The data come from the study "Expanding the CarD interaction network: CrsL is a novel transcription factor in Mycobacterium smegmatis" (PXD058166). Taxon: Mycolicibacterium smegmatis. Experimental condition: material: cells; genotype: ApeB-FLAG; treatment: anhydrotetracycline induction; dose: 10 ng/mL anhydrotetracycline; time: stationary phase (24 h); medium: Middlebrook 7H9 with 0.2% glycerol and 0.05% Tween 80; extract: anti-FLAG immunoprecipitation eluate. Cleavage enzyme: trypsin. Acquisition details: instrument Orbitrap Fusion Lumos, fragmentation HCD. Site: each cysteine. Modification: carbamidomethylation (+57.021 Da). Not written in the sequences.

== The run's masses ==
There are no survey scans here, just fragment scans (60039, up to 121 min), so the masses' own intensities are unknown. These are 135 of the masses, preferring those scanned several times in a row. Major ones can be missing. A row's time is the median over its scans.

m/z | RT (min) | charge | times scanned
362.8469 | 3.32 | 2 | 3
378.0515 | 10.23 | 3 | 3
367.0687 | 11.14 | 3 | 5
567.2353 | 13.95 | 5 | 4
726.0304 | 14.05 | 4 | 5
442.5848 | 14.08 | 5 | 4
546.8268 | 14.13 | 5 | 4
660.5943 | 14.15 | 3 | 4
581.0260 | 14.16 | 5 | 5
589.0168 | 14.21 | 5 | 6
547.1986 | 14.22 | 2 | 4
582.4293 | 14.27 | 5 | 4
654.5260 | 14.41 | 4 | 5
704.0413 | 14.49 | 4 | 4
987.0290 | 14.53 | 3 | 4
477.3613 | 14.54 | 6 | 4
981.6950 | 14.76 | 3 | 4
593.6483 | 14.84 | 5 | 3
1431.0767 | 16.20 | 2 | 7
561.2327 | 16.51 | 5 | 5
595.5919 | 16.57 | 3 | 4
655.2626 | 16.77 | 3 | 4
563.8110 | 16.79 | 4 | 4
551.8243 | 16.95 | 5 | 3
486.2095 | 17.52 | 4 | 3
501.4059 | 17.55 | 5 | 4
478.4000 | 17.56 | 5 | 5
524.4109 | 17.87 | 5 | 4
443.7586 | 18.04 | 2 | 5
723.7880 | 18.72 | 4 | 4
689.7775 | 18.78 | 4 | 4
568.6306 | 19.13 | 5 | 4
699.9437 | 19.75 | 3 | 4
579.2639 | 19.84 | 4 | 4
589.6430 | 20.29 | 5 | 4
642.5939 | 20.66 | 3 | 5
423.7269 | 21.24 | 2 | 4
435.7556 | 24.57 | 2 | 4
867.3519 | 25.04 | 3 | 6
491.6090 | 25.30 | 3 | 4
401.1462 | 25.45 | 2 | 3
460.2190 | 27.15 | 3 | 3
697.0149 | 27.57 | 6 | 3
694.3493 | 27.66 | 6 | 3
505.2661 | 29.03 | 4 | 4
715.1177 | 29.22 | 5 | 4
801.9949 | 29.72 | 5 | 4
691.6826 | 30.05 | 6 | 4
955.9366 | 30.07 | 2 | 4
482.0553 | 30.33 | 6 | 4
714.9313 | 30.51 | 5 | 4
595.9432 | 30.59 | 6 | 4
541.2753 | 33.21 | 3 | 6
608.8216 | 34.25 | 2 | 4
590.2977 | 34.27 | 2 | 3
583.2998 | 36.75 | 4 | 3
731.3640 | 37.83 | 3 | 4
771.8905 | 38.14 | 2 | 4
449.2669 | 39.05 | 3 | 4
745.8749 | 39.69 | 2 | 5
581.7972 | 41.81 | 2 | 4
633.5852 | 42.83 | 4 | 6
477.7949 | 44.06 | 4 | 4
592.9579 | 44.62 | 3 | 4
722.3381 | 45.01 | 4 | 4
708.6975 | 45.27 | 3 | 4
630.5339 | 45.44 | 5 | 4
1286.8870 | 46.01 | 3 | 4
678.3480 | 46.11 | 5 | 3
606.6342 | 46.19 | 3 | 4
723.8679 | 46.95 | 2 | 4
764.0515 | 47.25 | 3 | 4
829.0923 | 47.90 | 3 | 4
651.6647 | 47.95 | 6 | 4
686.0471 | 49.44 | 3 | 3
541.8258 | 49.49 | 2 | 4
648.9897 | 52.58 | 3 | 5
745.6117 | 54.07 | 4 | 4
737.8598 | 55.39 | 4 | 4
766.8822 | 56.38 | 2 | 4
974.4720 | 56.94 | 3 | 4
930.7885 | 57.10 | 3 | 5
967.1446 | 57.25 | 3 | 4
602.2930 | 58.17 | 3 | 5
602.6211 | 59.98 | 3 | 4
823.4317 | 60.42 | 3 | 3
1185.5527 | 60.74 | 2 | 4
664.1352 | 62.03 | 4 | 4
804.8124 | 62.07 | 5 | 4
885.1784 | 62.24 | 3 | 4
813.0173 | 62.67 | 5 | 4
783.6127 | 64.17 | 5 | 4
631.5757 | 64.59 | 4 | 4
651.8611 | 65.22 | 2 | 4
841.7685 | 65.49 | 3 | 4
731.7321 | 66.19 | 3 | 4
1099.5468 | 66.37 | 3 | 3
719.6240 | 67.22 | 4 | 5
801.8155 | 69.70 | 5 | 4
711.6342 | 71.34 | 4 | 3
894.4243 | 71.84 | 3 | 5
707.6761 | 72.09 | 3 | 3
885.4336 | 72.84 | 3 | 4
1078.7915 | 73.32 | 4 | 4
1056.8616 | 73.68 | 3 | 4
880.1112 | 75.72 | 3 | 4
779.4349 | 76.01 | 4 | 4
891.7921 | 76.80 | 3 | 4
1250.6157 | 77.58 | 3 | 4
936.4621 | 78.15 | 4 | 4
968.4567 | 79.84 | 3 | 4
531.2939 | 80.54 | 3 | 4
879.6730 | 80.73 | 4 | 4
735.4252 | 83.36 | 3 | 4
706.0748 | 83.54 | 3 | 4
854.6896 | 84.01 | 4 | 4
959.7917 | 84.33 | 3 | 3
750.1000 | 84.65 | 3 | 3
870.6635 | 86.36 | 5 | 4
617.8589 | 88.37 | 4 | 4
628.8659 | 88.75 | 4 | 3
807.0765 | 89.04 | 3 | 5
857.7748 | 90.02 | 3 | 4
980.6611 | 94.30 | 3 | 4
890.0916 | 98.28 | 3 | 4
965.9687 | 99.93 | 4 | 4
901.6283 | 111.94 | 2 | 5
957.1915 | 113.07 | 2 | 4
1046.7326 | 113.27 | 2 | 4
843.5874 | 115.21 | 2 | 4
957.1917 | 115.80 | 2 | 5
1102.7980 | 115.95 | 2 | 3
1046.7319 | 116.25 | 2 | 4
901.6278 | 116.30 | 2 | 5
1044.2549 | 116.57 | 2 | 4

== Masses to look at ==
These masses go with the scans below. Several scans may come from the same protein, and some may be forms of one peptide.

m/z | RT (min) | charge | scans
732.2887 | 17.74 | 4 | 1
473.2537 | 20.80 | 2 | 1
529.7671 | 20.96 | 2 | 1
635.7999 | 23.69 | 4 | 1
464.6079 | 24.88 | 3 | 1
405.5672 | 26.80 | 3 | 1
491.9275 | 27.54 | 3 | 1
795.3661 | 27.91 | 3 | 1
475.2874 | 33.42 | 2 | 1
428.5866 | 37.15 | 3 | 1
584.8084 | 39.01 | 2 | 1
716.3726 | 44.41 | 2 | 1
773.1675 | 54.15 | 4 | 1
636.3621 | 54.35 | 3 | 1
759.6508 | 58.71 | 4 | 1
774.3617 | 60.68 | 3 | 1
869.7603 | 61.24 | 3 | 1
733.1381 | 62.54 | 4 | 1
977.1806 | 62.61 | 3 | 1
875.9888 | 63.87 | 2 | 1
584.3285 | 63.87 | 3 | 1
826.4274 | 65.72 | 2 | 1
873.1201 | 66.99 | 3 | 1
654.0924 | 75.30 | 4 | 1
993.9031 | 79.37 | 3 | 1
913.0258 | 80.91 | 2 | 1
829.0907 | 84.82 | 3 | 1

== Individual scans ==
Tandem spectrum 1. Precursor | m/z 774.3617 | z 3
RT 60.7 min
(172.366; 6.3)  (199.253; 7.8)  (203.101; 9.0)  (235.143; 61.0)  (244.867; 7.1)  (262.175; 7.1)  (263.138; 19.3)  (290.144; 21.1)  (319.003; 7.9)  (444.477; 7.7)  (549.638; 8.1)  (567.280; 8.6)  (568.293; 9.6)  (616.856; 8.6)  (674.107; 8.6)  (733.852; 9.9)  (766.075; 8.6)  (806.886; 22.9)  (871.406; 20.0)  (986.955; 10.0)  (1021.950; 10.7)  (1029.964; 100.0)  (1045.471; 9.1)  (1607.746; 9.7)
Peak annotations:
y2 +DR 290.144
y9²⁺ 568.293
y13²⁺ 806.886
y14²⁺ +E 871.406
y17²⁺ +STE 1029.964
b2 +YV 263.138
a2 235.143
Leading candidate: YVSTEEFTNDFINSLRDDR [90%]

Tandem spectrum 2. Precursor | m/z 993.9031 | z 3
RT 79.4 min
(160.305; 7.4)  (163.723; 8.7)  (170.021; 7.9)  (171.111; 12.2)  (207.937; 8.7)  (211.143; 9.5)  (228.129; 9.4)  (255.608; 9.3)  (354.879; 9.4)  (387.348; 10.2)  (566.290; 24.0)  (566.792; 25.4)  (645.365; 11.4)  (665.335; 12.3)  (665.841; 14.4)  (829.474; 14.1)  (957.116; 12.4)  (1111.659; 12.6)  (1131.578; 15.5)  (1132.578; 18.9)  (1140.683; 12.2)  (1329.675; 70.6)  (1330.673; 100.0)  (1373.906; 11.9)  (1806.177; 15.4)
Peak annotations:
y9 1131.578
y9²⁺ 566.290
y11 +PT 1329.675
y11²⁺ 665.335
b4-NH3²⁺ 211.143
y9²⁺ iso1 566.792
y11²⁺ iso1 665.841
y9 iso1 1132.578
y11 iso1 1330.673
Leading candidate: LVKPLVIAEGFALLSVPTPFVQNEIER [60%]

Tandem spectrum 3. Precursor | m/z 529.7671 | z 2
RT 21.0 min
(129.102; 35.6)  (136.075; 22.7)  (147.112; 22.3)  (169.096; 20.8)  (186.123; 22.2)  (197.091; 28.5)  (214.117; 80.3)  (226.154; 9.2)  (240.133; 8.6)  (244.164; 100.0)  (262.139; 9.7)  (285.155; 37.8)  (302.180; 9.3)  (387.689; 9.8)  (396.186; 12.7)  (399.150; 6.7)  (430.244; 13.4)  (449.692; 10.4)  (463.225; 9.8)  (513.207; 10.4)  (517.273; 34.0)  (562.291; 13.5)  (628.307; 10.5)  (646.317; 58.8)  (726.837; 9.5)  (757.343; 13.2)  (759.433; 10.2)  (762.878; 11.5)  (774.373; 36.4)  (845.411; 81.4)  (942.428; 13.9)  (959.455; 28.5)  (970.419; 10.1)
Peak annotations:
y1 +K 147.112
y2 +P 244.164
y3 +W 430.244
y4 +S 517.273
y5 +E 646.317
y6 +Q 774.373
y6²⁺ 387.689
y7 +A 845.411
y8 +N 959.455
b2 +VN 214.117
b3 +A 285.155
y1-H2O 129.102
y2-H2O 226.154
y5-H2O 628.307
y6-NH3 757.343
y8-NH3 942.428
b2-NH3 197.091
b4-NH3 396.186
a2 186.123
Leading candidate: VNAQESWPK [99%]

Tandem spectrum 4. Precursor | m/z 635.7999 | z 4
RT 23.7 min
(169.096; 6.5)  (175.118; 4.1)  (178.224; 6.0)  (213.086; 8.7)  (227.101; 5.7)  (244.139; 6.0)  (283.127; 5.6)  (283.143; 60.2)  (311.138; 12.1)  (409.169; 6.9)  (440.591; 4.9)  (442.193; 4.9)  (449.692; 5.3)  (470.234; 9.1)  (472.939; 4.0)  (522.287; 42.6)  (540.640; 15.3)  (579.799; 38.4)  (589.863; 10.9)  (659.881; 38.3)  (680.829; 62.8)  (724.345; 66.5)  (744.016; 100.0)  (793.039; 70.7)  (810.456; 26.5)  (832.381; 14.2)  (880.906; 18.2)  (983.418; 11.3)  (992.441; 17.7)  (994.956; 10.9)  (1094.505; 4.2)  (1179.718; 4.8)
Peak annotations:
y1 +R 175.118
y9²⁺ 522.287
y10²⁺ +D 579.799
y12²⁺ +SD 680.829
y13²⁺ +S 724.345
y15²⁺ +DT 832.381
y16²⁺ +P 880.906
y20³⁺ 744.016
y21³⁺ +F 793.039
b2 +YF 311.138
b8 992.441
a2 283.143
internal PD 213.086
internal PE 227.101
internal SR 244.139
internal SRPE 470.234
Leading candidate: YFSRPEPDTSSDDSNAVNLNRR [90%]

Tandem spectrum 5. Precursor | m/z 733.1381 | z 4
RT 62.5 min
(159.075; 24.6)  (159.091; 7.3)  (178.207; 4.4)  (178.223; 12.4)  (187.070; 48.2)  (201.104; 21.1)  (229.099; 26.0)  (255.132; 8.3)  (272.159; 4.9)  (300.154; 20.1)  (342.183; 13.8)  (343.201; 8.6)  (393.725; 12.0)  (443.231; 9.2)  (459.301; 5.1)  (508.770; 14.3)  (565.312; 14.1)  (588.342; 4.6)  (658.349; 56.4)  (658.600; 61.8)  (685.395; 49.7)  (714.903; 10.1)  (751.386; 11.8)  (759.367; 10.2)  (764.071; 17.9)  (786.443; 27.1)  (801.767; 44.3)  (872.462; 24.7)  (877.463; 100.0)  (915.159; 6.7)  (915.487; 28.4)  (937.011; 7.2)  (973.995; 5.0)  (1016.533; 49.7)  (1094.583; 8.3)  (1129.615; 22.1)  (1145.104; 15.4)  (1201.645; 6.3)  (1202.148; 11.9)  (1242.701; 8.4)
Peak annotations:
y4 459.301
y5 +E 588.342
y6 +P 685.395
y6²⁺ 343.201
y7 +T 786.443
y7²⁺ 393.725
y8 +E 915.487
y9 +T 1016.533
y9²⁺ 508.770
y10 +L 1129.615
y10²⁺ 565.312
y11 +L 1242.701
y13²⁺ +SV 714.903
y15²⁺ +WE 872.462
y19²⁺ 1094.583
y20²⁺ +T 1145.104
y21²⁺ +L 1201.645
y23³⁺ +PM 877.463
y23⁴⁺ 658.349
y24³⁺ +L 915.159
b2 +DA 187.070
b3 +L 300.154
a2 159.075
a3 272.159
internal PM-CO 201.104
internal PM 229.099
internal LPM 342.183
internal PMLT 443.231
W immonium 159.091
y23⁴⁺ iso1 658.600
y21²⁺ iso1 1202.148
Leading candidate: DALPMLTSTQKWESVLLTETPEKVGR [99%]

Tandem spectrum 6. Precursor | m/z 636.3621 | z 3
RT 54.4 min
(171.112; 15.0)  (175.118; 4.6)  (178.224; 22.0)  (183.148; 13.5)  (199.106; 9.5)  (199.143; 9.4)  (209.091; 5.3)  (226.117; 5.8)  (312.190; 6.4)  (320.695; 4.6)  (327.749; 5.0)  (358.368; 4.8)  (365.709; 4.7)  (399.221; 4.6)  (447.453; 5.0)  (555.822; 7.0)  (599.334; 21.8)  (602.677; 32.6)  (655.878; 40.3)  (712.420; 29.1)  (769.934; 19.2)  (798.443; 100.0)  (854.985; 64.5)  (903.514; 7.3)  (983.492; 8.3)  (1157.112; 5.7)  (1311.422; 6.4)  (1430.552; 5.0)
Peak annotations:
y1 +R 175.118
y10²⁺ 555.822
y11²⁺ +S 599.334
y12²⁺ +L 655.878
y13²⁺ +I 712.420
y14²⁺ +D 769.934
y15²⁺ +G 798.443
y16²⁺ +L 854.985
y17²⁺ +P 903.514
y17³⁺ 602.677
b2 +TP 199.106
b3 +L 312.190
a2 171.112
internal LGDI 399.221
Leading candidate: TPLGDILSPLQGSPLSRR [99%]

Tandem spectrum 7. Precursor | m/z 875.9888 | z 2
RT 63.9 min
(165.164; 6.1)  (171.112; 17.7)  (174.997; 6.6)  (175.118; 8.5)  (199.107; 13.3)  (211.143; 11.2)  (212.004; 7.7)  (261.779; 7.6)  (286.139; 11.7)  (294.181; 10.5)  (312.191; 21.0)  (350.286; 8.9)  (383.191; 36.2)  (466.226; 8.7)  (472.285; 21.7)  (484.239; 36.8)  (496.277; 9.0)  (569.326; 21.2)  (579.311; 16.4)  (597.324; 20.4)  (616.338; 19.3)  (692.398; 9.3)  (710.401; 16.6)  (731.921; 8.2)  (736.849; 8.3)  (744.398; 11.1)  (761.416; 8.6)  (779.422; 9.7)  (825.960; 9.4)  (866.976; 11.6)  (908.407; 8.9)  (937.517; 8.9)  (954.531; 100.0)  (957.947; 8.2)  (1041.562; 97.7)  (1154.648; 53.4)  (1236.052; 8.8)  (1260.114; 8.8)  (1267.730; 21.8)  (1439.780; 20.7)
Against scan 6, this peptide measures about 156.10 Da lighter. Recurring here: scan 6's b2, b3 and y1.
Peak annotations:
y1 +R 175.118
y4 +PLS 472.285
y6 +GS 616.338
y7 +Q 744.398
y9 +PL 954.531
y10 +S 1041.562
y11 +L 1154.648
y12 +I 1267.730
y14 +GD 1439.780
b2 +TP 199.107
b3 +L 312.191
b5 +GD 484.239
b6 +I 597.324
b7 +L 710.401
b3-H2O 294.181
b5-H2O 466.226
b6-H2O 579.311
b7-H2O 692.398
b8-H2O 779.422
a2 171.112
a6 569.326
parent-H2O²⁺ 866.976
internal PL 211.143
internal LGD 286.139
internal PLGD 383.191
internal PLGDI 496.277
Leading candidate: TPLGDILSPLQGSPLSR [99%]

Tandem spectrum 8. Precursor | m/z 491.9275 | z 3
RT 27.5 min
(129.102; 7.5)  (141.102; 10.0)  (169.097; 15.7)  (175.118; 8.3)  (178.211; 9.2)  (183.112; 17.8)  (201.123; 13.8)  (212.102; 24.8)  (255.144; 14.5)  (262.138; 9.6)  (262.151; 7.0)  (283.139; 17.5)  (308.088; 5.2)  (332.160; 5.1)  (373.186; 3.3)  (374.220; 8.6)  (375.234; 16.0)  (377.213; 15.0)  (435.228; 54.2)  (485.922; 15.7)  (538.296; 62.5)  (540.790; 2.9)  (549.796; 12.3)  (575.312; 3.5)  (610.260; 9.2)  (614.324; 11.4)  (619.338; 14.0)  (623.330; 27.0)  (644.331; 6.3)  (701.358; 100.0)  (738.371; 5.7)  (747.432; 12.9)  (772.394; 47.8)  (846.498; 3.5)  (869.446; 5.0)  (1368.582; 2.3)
Peak annotations:
y1 +R 175.118
y3 +TT 377.213
y5 +EL 619.338
y6 +K 747.432
y6²⁺ 374.220
y7 +V 846.498
y9²⁺ +DH 549.796
y10²⁺ +F 623.330
y9-H2O²⁺ 540.790
y10-H2O²⁺ 614.324
b5-H2O 610.260
a2 201.123
parent-H2O³⁺ 485.922
Leading candidate: EVFDHVKELTTR [99%]
Likely also present: GGPAYYLSR [z=2] - b3 212.102, y2 262.151, b4 283.139, y3 375.234, y4 538.296, y5 701.358, y6 772.394, y7 869.446

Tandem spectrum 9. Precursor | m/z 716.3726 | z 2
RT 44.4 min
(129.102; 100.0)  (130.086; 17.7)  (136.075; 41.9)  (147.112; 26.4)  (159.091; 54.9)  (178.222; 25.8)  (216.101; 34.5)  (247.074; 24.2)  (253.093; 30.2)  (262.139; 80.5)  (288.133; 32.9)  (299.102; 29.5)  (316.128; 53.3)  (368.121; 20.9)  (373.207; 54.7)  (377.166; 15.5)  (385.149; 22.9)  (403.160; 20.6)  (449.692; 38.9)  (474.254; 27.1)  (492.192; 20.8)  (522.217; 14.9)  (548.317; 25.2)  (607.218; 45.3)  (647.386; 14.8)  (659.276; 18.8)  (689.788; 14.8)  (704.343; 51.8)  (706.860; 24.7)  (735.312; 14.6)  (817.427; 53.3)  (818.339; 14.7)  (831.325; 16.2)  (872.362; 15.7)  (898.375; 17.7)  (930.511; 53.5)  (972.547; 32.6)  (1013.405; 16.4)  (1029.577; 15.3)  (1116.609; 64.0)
Peak annotations:
y1 +K 147.112
y3 +PE 373.207
y4 +T 474.254
y6 +TE 704.343
y7 +L 817.427
y8 +L 930.511
y9 +V 1029.577
y10 +S 1116.609
b2 +WE 316.128
b3 +S 403.160
y1-H2O 129.102
y1-NH3 130.086
b3-H2O 385.149
a2 288.133
W immonium 159.091
Leading candidate: WESVLLTETPEK [99%]

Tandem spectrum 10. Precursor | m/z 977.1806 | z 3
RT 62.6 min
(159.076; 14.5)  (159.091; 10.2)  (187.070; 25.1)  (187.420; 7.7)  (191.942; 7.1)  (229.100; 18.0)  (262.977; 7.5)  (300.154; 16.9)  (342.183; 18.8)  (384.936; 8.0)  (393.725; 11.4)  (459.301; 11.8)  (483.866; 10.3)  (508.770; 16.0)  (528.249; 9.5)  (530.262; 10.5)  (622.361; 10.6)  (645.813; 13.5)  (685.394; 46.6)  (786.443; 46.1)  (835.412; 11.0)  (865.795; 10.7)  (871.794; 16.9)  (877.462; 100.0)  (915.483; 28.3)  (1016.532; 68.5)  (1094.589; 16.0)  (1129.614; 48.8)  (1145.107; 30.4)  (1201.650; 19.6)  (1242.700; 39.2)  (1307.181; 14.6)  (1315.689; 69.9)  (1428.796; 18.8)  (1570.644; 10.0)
The same neutral mass as scan 5, at another charge and at about the same time. Shared peaks include that scan's y9, y9²⁺, y10, y11, y19²⁺, y20²⁺, y21²⁺ and y23³⁺.
Peak annotations:
y4 459.301
y6 +PE 685.394
y7 +T 786.443
y7²⁺ 393.725
y8 +E 915.483
y9 +T 1016.532
y9²⁺ 508.770
y10 +L 1129.614
y11 +L 1242.700
y13 +SV 1428.796
y19²⁺ 1094.589
y20²⁺ +T 1145.107
y21²⁺ +L 1201.650
y23²⁺ +PM 1315.689
y23³⁺ 877.462
b2 +DA 187.070
b3 +L 300.154
b5 +PM 528.249
y23-NH3²⁺ 1307.181
b15-H2O²⁺ 835.412
a2 159.076
internal PM 229.100
internal LPM 342.183
internal PMLTS 530.262
W immonium 159.091
Leading candidate: DALPMLTSTQKWESVLLTETPEKVGR [99%]

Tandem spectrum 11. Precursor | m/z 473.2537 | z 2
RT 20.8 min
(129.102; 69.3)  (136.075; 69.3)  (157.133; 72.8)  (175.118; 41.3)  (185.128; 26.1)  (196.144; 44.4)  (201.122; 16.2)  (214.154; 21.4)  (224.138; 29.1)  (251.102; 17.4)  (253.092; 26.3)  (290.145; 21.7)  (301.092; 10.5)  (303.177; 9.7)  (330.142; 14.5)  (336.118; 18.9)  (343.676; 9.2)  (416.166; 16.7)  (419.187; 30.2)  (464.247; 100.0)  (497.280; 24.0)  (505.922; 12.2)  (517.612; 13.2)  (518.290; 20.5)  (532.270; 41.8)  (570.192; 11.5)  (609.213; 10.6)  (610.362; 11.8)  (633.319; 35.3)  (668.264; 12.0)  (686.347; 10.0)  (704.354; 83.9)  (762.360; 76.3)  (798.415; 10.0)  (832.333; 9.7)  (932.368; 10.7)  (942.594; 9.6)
Peak annotations:
y1 +R 175.118
y2 +D 290.145
y3 +E 419.187
y4 +L 532.270
y5 +T 633.319
y6 +A 704.354
y6-H2O 686.347
y6-H2O²⁺ 343.676
b2-H2O 224.138
a2 214.154
parent-H2O²⁺ 464.247
Leading candidate: QLATLEDR [99%]

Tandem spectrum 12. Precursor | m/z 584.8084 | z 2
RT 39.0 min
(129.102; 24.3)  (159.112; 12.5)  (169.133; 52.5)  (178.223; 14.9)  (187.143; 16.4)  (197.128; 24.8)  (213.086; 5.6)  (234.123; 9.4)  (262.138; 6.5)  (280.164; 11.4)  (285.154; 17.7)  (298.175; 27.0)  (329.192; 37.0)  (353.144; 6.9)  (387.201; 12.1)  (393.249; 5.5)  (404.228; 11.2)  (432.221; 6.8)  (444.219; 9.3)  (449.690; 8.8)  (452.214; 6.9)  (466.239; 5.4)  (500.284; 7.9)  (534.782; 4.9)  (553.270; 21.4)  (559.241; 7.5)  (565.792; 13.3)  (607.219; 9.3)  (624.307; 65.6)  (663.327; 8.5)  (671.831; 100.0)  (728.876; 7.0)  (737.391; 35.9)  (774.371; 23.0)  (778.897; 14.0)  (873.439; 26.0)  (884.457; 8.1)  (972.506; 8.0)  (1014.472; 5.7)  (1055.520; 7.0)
Peak annotations:
y3 +YRQ 466.239
y4 +S 553.270
y5 +A 624.307
y6 +L 737.391
y7 +F 884.457
y9 +GN 1055.520
b3 +LGN 285.154
b4 +F 432.221
a4 404.228
Leading candidate: LGNFLASYRQ [99%]

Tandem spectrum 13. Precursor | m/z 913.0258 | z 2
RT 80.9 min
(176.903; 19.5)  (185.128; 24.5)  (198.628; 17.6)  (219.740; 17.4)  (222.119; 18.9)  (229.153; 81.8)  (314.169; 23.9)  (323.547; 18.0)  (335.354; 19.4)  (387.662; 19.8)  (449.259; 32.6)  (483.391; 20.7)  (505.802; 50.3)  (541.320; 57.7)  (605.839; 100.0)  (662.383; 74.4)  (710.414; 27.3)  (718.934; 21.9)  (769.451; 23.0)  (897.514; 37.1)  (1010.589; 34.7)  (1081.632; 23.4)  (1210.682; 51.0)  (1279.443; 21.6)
Peak annotations:
b8 769.451
b9 +Q 897.514
b9²⁺ 449.259
b10 +I 1010.589
b10²⁺ 505.802
b11 +A 1081.632
b11²⁺ 541.320
b12 +E 1210.682
b12²⁺ 605.839
b13²⁺ +L 662.383
b14²⁺ +L 718.934
b14-NH3²⁺ 710.414
internal AL 185.128
internal IAE 314.169
Leading candidate: KGAALNTIQIAELLAADL [90%]

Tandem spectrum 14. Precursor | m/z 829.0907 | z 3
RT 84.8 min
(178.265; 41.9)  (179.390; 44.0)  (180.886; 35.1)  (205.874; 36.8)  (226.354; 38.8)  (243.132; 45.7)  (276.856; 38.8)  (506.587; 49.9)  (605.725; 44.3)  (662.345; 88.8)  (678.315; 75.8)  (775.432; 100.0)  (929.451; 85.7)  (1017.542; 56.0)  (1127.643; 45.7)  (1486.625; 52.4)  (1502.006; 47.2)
Peak annotations:
y6 662.345
y7 +I 775.432
y9 +EL 1017.542
b8 929.451
b12²⁺ 678.315
internal LE 243.132
Leading candidate: AQMDRLDVPDDVLELIASSIER [60%]

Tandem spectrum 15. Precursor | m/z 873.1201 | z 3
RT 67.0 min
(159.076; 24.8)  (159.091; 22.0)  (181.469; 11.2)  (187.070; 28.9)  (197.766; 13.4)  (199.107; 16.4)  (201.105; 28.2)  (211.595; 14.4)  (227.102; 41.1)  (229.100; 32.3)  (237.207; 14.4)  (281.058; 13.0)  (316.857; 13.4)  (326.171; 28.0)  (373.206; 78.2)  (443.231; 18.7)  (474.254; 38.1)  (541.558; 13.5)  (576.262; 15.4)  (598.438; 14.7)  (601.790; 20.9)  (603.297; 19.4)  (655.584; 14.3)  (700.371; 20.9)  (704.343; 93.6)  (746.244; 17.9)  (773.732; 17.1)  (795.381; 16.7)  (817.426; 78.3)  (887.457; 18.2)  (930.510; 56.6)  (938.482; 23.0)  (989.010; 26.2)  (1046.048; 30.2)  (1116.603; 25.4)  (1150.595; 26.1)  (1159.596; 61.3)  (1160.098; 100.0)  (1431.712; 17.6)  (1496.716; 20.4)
Relative to scan 10, this peptide measures about 312.18 Da lighter. Recurring here: scan 10's b2. Shifted by that mass: scan 10's y6 to 373.206 (y3 here), y7 to 474.254 (y4 here), y8 to 603.297 (y5 here), y9 to 704.343 (y6 here), y10 to 817.426 (y7 here).
Peak annotations:
y3 +PEK 373.206
y4 +T 474.254
y5 +E 603.297
y6 +T 704.343
y7 +L 817.426
y8 +L 930.510
y10 +SV 1116.603
y16²⁺ 938.482
y17²⁺ +T 989.010
y20²⁺ +PML 1159.596
b2 +DA 187.070
y20-H2O²⁺ 1150.595
a2 159.076
internal TP 199.107
internal PM-CO 201.105
internal PE 227.102
internal PM 229.100
internal PMLT 443.231
W immonium 159.091
y20²⁺ iso1 1160.098
Leading candidate: DALPMLTSTQKWESVLLTETPEK [99%]

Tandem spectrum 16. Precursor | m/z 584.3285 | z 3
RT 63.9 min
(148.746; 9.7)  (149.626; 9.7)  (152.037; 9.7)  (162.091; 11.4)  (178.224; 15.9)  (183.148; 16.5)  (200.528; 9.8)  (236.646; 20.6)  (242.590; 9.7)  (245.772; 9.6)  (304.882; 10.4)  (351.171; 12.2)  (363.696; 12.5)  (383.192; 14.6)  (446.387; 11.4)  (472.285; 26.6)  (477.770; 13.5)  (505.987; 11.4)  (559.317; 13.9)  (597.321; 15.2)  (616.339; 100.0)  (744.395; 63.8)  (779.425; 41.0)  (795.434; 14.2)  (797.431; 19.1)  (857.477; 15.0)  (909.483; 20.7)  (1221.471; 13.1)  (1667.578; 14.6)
Same neutral mass as scan 7, at another charge and at about the same time. Shared peaks include that scan's b6, y4, y6 and y7.
Peak annotations:
y4 472.285
y4²⁺ 236.646
y5 +S 559.317
y6 +G 616.339
y7 +Q 744.395
y8 +L 857.477
y9²⁺ +P 477.770
b6 597.321
b8 +LS 797.431
y7-H2O²⁺ 363.696
b8-H2O 779.425
internal PLGD 383.192
Leading candidate: TPLGDILSPLQGSPLSR [90%]

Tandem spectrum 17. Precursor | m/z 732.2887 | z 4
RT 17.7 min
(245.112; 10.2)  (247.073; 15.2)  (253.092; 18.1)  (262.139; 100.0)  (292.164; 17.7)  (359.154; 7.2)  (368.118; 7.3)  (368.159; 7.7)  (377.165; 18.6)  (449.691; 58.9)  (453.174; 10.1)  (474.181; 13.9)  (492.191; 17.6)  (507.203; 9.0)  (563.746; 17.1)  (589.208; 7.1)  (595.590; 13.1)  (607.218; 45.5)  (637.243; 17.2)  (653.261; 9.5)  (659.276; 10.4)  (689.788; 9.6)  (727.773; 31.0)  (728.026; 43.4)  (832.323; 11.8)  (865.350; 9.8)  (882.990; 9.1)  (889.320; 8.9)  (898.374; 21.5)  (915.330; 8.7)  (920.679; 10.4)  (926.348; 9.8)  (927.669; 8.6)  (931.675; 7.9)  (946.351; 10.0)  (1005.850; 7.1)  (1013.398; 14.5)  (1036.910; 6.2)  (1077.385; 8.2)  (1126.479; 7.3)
Peak annotations: nothing assigned
Leading candidate: unknown

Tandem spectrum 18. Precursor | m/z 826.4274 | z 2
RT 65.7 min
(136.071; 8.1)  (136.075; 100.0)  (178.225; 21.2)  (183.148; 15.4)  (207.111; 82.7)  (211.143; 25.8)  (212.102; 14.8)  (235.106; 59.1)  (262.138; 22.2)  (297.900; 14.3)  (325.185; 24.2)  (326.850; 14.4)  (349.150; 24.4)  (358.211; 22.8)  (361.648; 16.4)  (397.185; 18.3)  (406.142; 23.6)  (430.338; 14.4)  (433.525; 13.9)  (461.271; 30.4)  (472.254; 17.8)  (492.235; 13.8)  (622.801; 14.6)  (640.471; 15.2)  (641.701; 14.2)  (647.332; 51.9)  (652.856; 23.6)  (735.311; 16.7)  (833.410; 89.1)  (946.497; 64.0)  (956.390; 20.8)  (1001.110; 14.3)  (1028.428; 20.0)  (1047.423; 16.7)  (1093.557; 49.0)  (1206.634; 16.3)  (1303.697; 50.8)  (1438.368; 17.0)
Peak annotations:
y5 461.271
y7 +GE 647.332
y8 +W 833.410
y9 +I 946.497
y10 +F 1093.557
y11 +L 1206.634
y12 +P 1303.697
b2 +AY 235.106
b3 +N 349.150
a2 207.111
internal PL-CO 183.148
internal PL 211.143
internal NP 212.102
internal NPL 325.185
internal PLF 358.211
internal NPLF 472.254
Y immonium 136.075
Leading candidate: AYNPLFIWGESGLGK [99%]

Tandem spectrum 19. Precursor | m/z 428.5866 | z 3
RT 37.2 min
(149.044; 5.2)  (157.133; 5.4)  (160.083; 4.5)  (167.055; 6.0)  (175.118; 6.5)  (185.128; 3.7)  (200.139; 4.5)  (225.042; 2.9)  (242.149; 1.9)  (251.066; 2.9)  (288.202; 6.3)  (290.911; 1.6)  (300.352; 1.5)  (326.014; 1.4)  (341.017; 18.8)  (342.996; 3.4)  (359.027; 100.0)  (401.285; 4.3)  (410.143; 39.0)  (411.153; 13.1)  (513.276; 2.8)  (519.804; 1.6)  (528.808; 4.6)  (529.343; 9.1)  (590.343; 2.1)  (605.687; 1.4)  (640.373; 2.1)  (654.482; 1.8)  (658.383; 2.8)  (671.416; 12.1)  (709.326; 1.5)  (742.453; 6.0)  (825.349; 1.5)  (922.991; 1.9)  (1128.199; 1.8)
Peak annotations:
y1 +R 175.118
y2 +I 288.202
y3 +L 401.285
y5 +GA 529.343
y6 +E 658.383
y9²⁺ +REL 528.808
b4 513.276
y6-H2O 640.373
y9-H2O²⁺ 519.804
a2 200.139
Leading candidate: NIRELEGALIR [99%]

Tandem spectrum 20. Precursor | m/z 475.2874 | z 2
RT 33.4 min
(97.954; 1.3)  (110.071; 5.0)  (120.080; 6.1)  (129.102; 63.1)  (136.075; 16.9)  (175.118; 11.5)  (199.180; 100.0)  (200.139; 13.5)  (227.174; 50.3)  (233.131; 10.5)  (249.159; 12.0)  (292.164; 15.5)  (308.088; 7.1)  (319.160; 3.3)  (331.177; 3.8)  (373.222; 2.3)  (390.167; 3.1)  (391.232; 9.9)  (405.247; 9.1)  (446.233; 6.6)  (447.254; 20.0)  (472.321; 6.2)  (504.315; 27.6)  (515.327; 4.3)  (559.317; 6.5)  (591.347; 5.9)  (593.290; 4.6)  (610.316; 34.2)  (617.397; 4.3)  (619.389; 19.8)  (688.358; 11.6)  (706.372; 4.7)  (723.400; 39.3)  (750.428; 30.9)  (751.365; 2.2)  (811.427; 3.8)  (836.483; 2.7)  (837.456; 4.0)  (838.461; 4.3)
Peak annotations:
y1 +R 175.118
y4 +ALL 472.321
y5 +F 619.389
y6 +M 750.428
b2 +AK 200.139
b3 +M 331.177
F immonium 120.080
Leading candidate: AKMFALLR [70%]

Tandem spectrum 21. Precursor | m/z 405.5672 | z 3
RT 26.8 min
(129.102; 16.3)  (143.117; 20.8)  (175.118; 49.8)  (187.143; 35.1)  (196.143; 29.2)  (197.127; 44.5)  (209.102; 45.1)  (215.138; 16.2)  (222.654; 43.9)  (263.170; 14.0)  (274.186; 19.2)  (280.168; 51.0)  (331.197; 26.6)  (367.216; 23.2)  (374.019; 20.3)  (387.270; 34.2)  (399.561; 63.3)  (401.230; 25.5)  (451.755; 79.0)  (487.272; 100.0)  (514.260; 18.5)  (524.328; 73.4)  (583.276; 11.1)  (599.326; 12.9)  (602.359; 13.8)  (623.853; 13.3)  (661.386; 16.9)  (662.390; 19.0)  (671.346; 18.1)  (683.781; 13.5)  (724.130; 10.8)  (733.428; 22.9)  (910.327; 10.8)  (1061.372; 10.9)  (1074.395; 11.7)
Peak annotations:
y1 +R 175.118
y3²⁺ +RL 222.654
y4²⁺ +D 280.168
y6²⁺ +LE 401.230
y7²⁺ +T 451.755
y8²⁺ +A 487.272
y5-NH3 671.346
parent-H2O³⁺ 399.561
internal TL-CO 187.143
internal TL-H2O 197.127
internal TL 215.138
internal LEDR 514.260
Leading candidate: QLATLEDRLR [95%]

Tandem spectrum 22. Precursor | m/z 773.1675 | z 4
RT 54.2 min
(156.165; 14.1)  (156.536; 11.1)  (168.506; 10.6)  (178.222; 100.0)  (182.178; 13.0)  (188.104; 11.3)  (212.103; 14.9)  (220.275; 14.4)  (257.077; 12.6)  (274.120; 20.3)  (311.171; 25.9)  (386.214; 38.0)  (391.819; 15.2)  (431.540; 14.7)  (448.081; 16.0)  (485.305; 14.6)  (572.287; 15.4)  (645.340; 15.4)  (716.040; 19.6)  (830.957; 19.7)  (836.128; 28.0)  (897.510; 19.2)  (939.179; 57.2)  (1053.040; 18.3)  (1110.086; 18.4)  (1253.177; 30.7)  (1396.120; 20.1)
Peak annotations:
y4 386.214
y9 897.510
y17²⁺ 830.957
y25²⁺ 1253.177
y28³⁺ +PNV 939.179
b2 +LC 274.120
internal PGG 212.103
internal PNV 311.171
Leading candidate: LCPNVPAQHAIQVALGGHQSIDALVLPGGR isolated at M+1 [60%]

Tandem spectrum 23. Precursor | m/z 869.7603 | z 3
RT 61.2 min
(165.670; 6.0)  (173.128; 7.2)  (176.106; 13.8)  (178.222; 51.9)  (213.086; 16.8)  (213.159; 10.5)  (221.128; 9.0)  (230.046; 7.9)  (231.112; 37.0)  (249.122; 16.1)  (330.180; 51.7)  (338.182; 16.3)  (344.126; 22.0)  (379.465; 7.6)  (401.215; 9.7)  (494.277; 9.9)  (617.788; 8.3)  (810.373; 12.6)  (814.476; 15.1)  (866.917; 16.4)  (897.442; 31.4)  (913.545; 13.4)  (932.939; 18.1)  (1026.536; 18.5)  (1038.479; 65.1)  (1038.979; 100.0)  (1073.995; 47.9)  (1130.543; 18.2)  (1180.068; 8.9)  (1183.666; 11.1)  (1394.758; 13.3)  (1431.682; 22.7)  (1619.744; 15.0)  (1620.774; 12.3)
Peak annotations:
y2 +YR 338.182
y7 897.442
y12 1431.682
y14 +GM 1619.744
y14²⁺ 810.373
y15²⁺ +I 866.917
y18²⁺ +PDM 1038.479
y19²⁺ +A 1073.995
y20²⁺ +I 1130.543
y21²⁺ +V 1180.068
b2 +FT 249.122
b2-H2O 231.112
b3-H2O 330.180
a2 221.128
internal PD 213.086
internal VI 213.159
internal PDM 344.126
y18²⁺ iso1 1038.979
Leading candidate: FTVIAPDMIGMGFSDKPVAYEYR [90%]

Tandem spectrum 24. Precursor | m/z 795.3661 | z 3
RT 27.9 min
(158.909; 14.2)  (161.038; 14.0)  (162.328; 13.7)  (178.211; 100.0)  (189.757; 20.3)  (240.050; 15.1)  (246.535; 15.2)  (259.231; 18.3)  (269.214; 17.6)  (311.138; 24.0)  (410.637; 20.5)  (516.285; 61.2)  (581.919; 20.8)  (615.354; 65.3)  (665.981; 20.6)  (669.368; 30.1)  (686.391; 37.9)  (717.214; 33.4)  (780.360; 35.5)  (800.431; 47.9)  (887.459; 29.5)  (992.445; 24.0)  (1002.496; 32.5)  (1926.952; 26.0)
Peak annotations:
y4 516.285
y5 +V 615.354
y6 +A 686.391
y7 +N 800.431
y8 +S 887.459
y9 +D 1002.496
b2 +YF 311.138
b6 780.360
b8 +PD 992.445
y6-NH3 669.368
Leading candidate: YFSRPEPDTSSDDSNAVNLNR [90%]

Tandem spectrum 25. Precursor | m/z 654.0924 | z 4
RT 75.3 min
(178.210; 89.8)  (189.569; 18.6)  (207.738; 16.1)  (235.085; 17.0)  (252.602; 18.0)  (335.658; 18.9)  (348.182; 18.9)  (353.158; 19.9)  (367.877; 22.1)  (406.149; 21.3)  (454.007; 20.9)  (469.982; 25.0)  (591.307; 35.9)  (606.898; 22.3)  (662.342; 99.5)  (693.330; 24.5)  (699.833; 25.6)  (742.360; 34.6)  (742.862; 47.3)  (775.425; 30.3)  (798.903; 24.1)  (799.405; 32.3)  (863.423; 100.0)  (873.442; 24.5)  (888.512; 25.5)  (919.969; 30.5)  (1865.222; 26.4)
Peak annotations:
y5 591.307
y6 +A 662.342
y7 +I 775.425
y8 +L 888.512
b13²⁺ 742.360
b14²⁺ +L 798.903
b15²⁺ +E 863.423
b16²⁺ +L 919.969
b13²⁺ iso1 742.862
b14²⁺ iso1 799.405
Leading candidate: KAQMDRLDVPDDVLELIASSIER [90%]

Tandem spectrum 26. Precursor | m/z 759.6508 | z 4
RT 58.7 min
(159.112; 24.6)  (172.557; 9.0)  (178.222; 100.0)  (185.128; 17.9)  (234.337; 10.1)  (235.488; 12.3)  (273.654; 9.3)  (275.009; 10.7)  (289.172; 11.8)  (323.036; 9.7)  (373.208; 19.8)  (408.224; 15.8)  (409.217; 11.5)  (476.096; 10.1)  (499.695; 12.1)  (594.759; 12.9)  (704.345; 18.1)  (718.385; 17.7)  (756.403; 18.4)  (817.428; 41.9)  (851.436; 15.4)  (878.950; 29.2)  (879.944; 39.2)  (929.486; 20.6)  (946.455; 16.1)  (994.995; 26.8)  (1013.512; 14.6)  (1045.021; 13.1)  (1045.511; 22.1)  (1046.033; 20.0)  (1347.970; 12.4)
Compared with scan 15, this peptide measures about 418.24 Da heavier. The peaks in common include that scan's y3, y6 and y7.
Peak annotations:
y3 +PEK 373.208
y6 +TET 704.345
y7 +L 817.428
y7²⁺ 409.217
b6 718.385
b7²⁺ +P 408.224
y16-H2O²⁺ 929.486
b17-H2O²⁺ 994.995
b18-NH3²⁺ 1045.021
Leading candidate: VYRDALPMLTSTQKWESVLLTETPEK [60%]

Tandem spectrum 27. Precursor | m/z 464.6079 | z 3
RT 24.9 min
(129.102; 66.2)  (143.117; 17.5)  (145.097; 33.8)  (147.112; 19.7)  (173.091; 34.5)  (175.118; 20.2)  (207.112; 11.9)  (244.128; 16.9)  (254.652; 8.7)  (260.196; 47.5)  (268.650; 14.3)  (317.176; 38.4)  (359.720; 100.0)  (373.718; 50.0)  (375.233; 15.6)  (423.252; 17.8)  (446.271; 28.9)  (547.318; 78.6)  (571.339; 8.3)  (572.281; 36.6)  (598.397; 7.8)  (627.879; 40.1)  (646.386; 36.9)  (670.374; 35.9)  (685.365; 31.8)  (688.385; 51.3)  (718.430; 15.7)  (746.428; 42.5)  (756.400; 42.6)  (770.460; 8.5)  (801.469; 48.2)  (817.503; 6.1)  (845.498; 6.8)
Peak annotations:
y1 +R 175.118
y3 +LS 375.233
y4 +A 446.271
y5 +T 547.318
y6 +V 646.386
y10²⁺ 571.339
y11²⁺ +L 627.879
b4²⁺ 268.650
b5²⁺ +P 317.176
b6 +I 746.428
b6²⁺ 373.718
b7 +V 845.498
b7²⁺ 423.252
a6 718.430
a7 817.503
Leading candidate: HLREPIVTALSR [99%]

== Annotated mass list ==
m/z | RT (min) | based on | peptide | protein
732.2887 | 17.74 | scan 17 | not assigned | -
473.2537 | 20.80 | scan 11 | QLATLEDR | dnaA
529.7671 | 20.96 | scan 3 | VNAQESWPK | dnaA
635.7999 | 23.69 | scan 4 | YFSRPEPDTSSDDSNAVNLNRR | dnaA
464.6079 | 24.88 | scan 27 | HLREPIVTALSR | dnaA
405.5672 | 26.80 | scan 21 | QLATLEDRLR | dnaA
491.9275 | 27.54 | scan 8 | EVFDHVKELTTR | dnaA
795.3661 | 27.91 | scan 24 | YFSRPEPDTSSDDSNAVNLNR | dnaA
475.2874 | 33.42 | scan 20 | AKMFALLR (uncertain) | glfT2, if the peptide is right
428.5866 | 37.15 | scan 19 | NIRELEGALIR | dnaA
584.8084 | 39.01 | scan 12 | LGNFLASYRQ | aspC
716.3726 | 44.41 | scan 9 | WESVLLTETPEK | glfT2
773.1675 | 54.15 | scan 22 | LCPNVPAQHAIQVALGGHQSIDALVLPGGR isolated at M+1 (uncertain) | aspC, if the peptide is right
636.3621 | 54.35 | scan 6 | TPLGDILSPLQGSPLSRR | Alpha/beta hydrolase fold (A0QW20)
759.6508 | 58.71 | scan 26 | VYRDALPMLTSTQKWESVLLTETPEK (uncertain) | glfT2, if the peptide is right
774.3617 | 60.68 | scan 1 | YVSTEEFTNDFINSLRDDR | dnaA
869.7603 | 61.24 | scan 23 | FTVIAPDMIGMGFSDKPVAYEYR | Alpha/beta hydrolase fold (A0QW20)
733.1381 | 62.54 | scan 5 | DALPMLTSTQKWESVLLTETPEKVGR | glfT2
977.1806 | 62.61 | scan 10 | DALPMLTSTQKWESVLLTETPEKVGR | glfT2
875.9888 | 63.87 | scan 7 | TPLGDILSPLQGSPLSR | Alpha/beta hydrolase fold (A0QW20)
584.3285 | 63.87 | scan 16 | TPLGDILSPLQGSPLSR | Alpha/beta hydrolase fold (A0QW20)
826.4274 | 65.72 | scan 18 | AYNPLFIWGESGLGK | dnaA
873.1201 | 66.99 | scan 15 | DALPMLTSTQKWESVLLTETPEK | glfT2
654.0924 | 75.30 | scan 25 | KAQMDRLDVPDDVLELIASSIER | dnaA
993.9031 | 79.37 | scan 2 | LVKPLVIAEGFALLSVPTPFVQNEIER (uncertain) | dnaA, if the peptide is right
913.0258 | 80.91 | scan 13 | KGAALNTIQIAELLAADL | asd
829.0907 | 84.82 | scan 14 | AQMDRLDVPDDVLELIASSIER (uncertain) | dnaA, if the peptide is right

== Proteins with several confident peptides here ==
- Scans 1, 3, 4, 8, 11, 18, 19, 21, 24, 25 and 27: 11 peptides of Chromosomal replication initiator protein DnaA (dnaA, A0R7K1). These scans cover residues 74-85, 138-168, 197-211, 233-251, 307-316, 342-375 and 486-497 of its 504 residues. Scans 2 and 14 may belong here too.
- Scans 5, 9, 10 and 15: 3 peptides of Galactofuranosyltransferase GlfT2 (glfT2, A0R628). These scans cover residues 621-646 of its 646 residues. Scans 20 and 26 may belong here too.
- Scans 6, 7, 16 and 23: 3 peptides of Alpha/beta hydrolase fold (MSMEG_2777, A0QW20). These scans cover residues 61-83 and 161-178 of its 304 residues.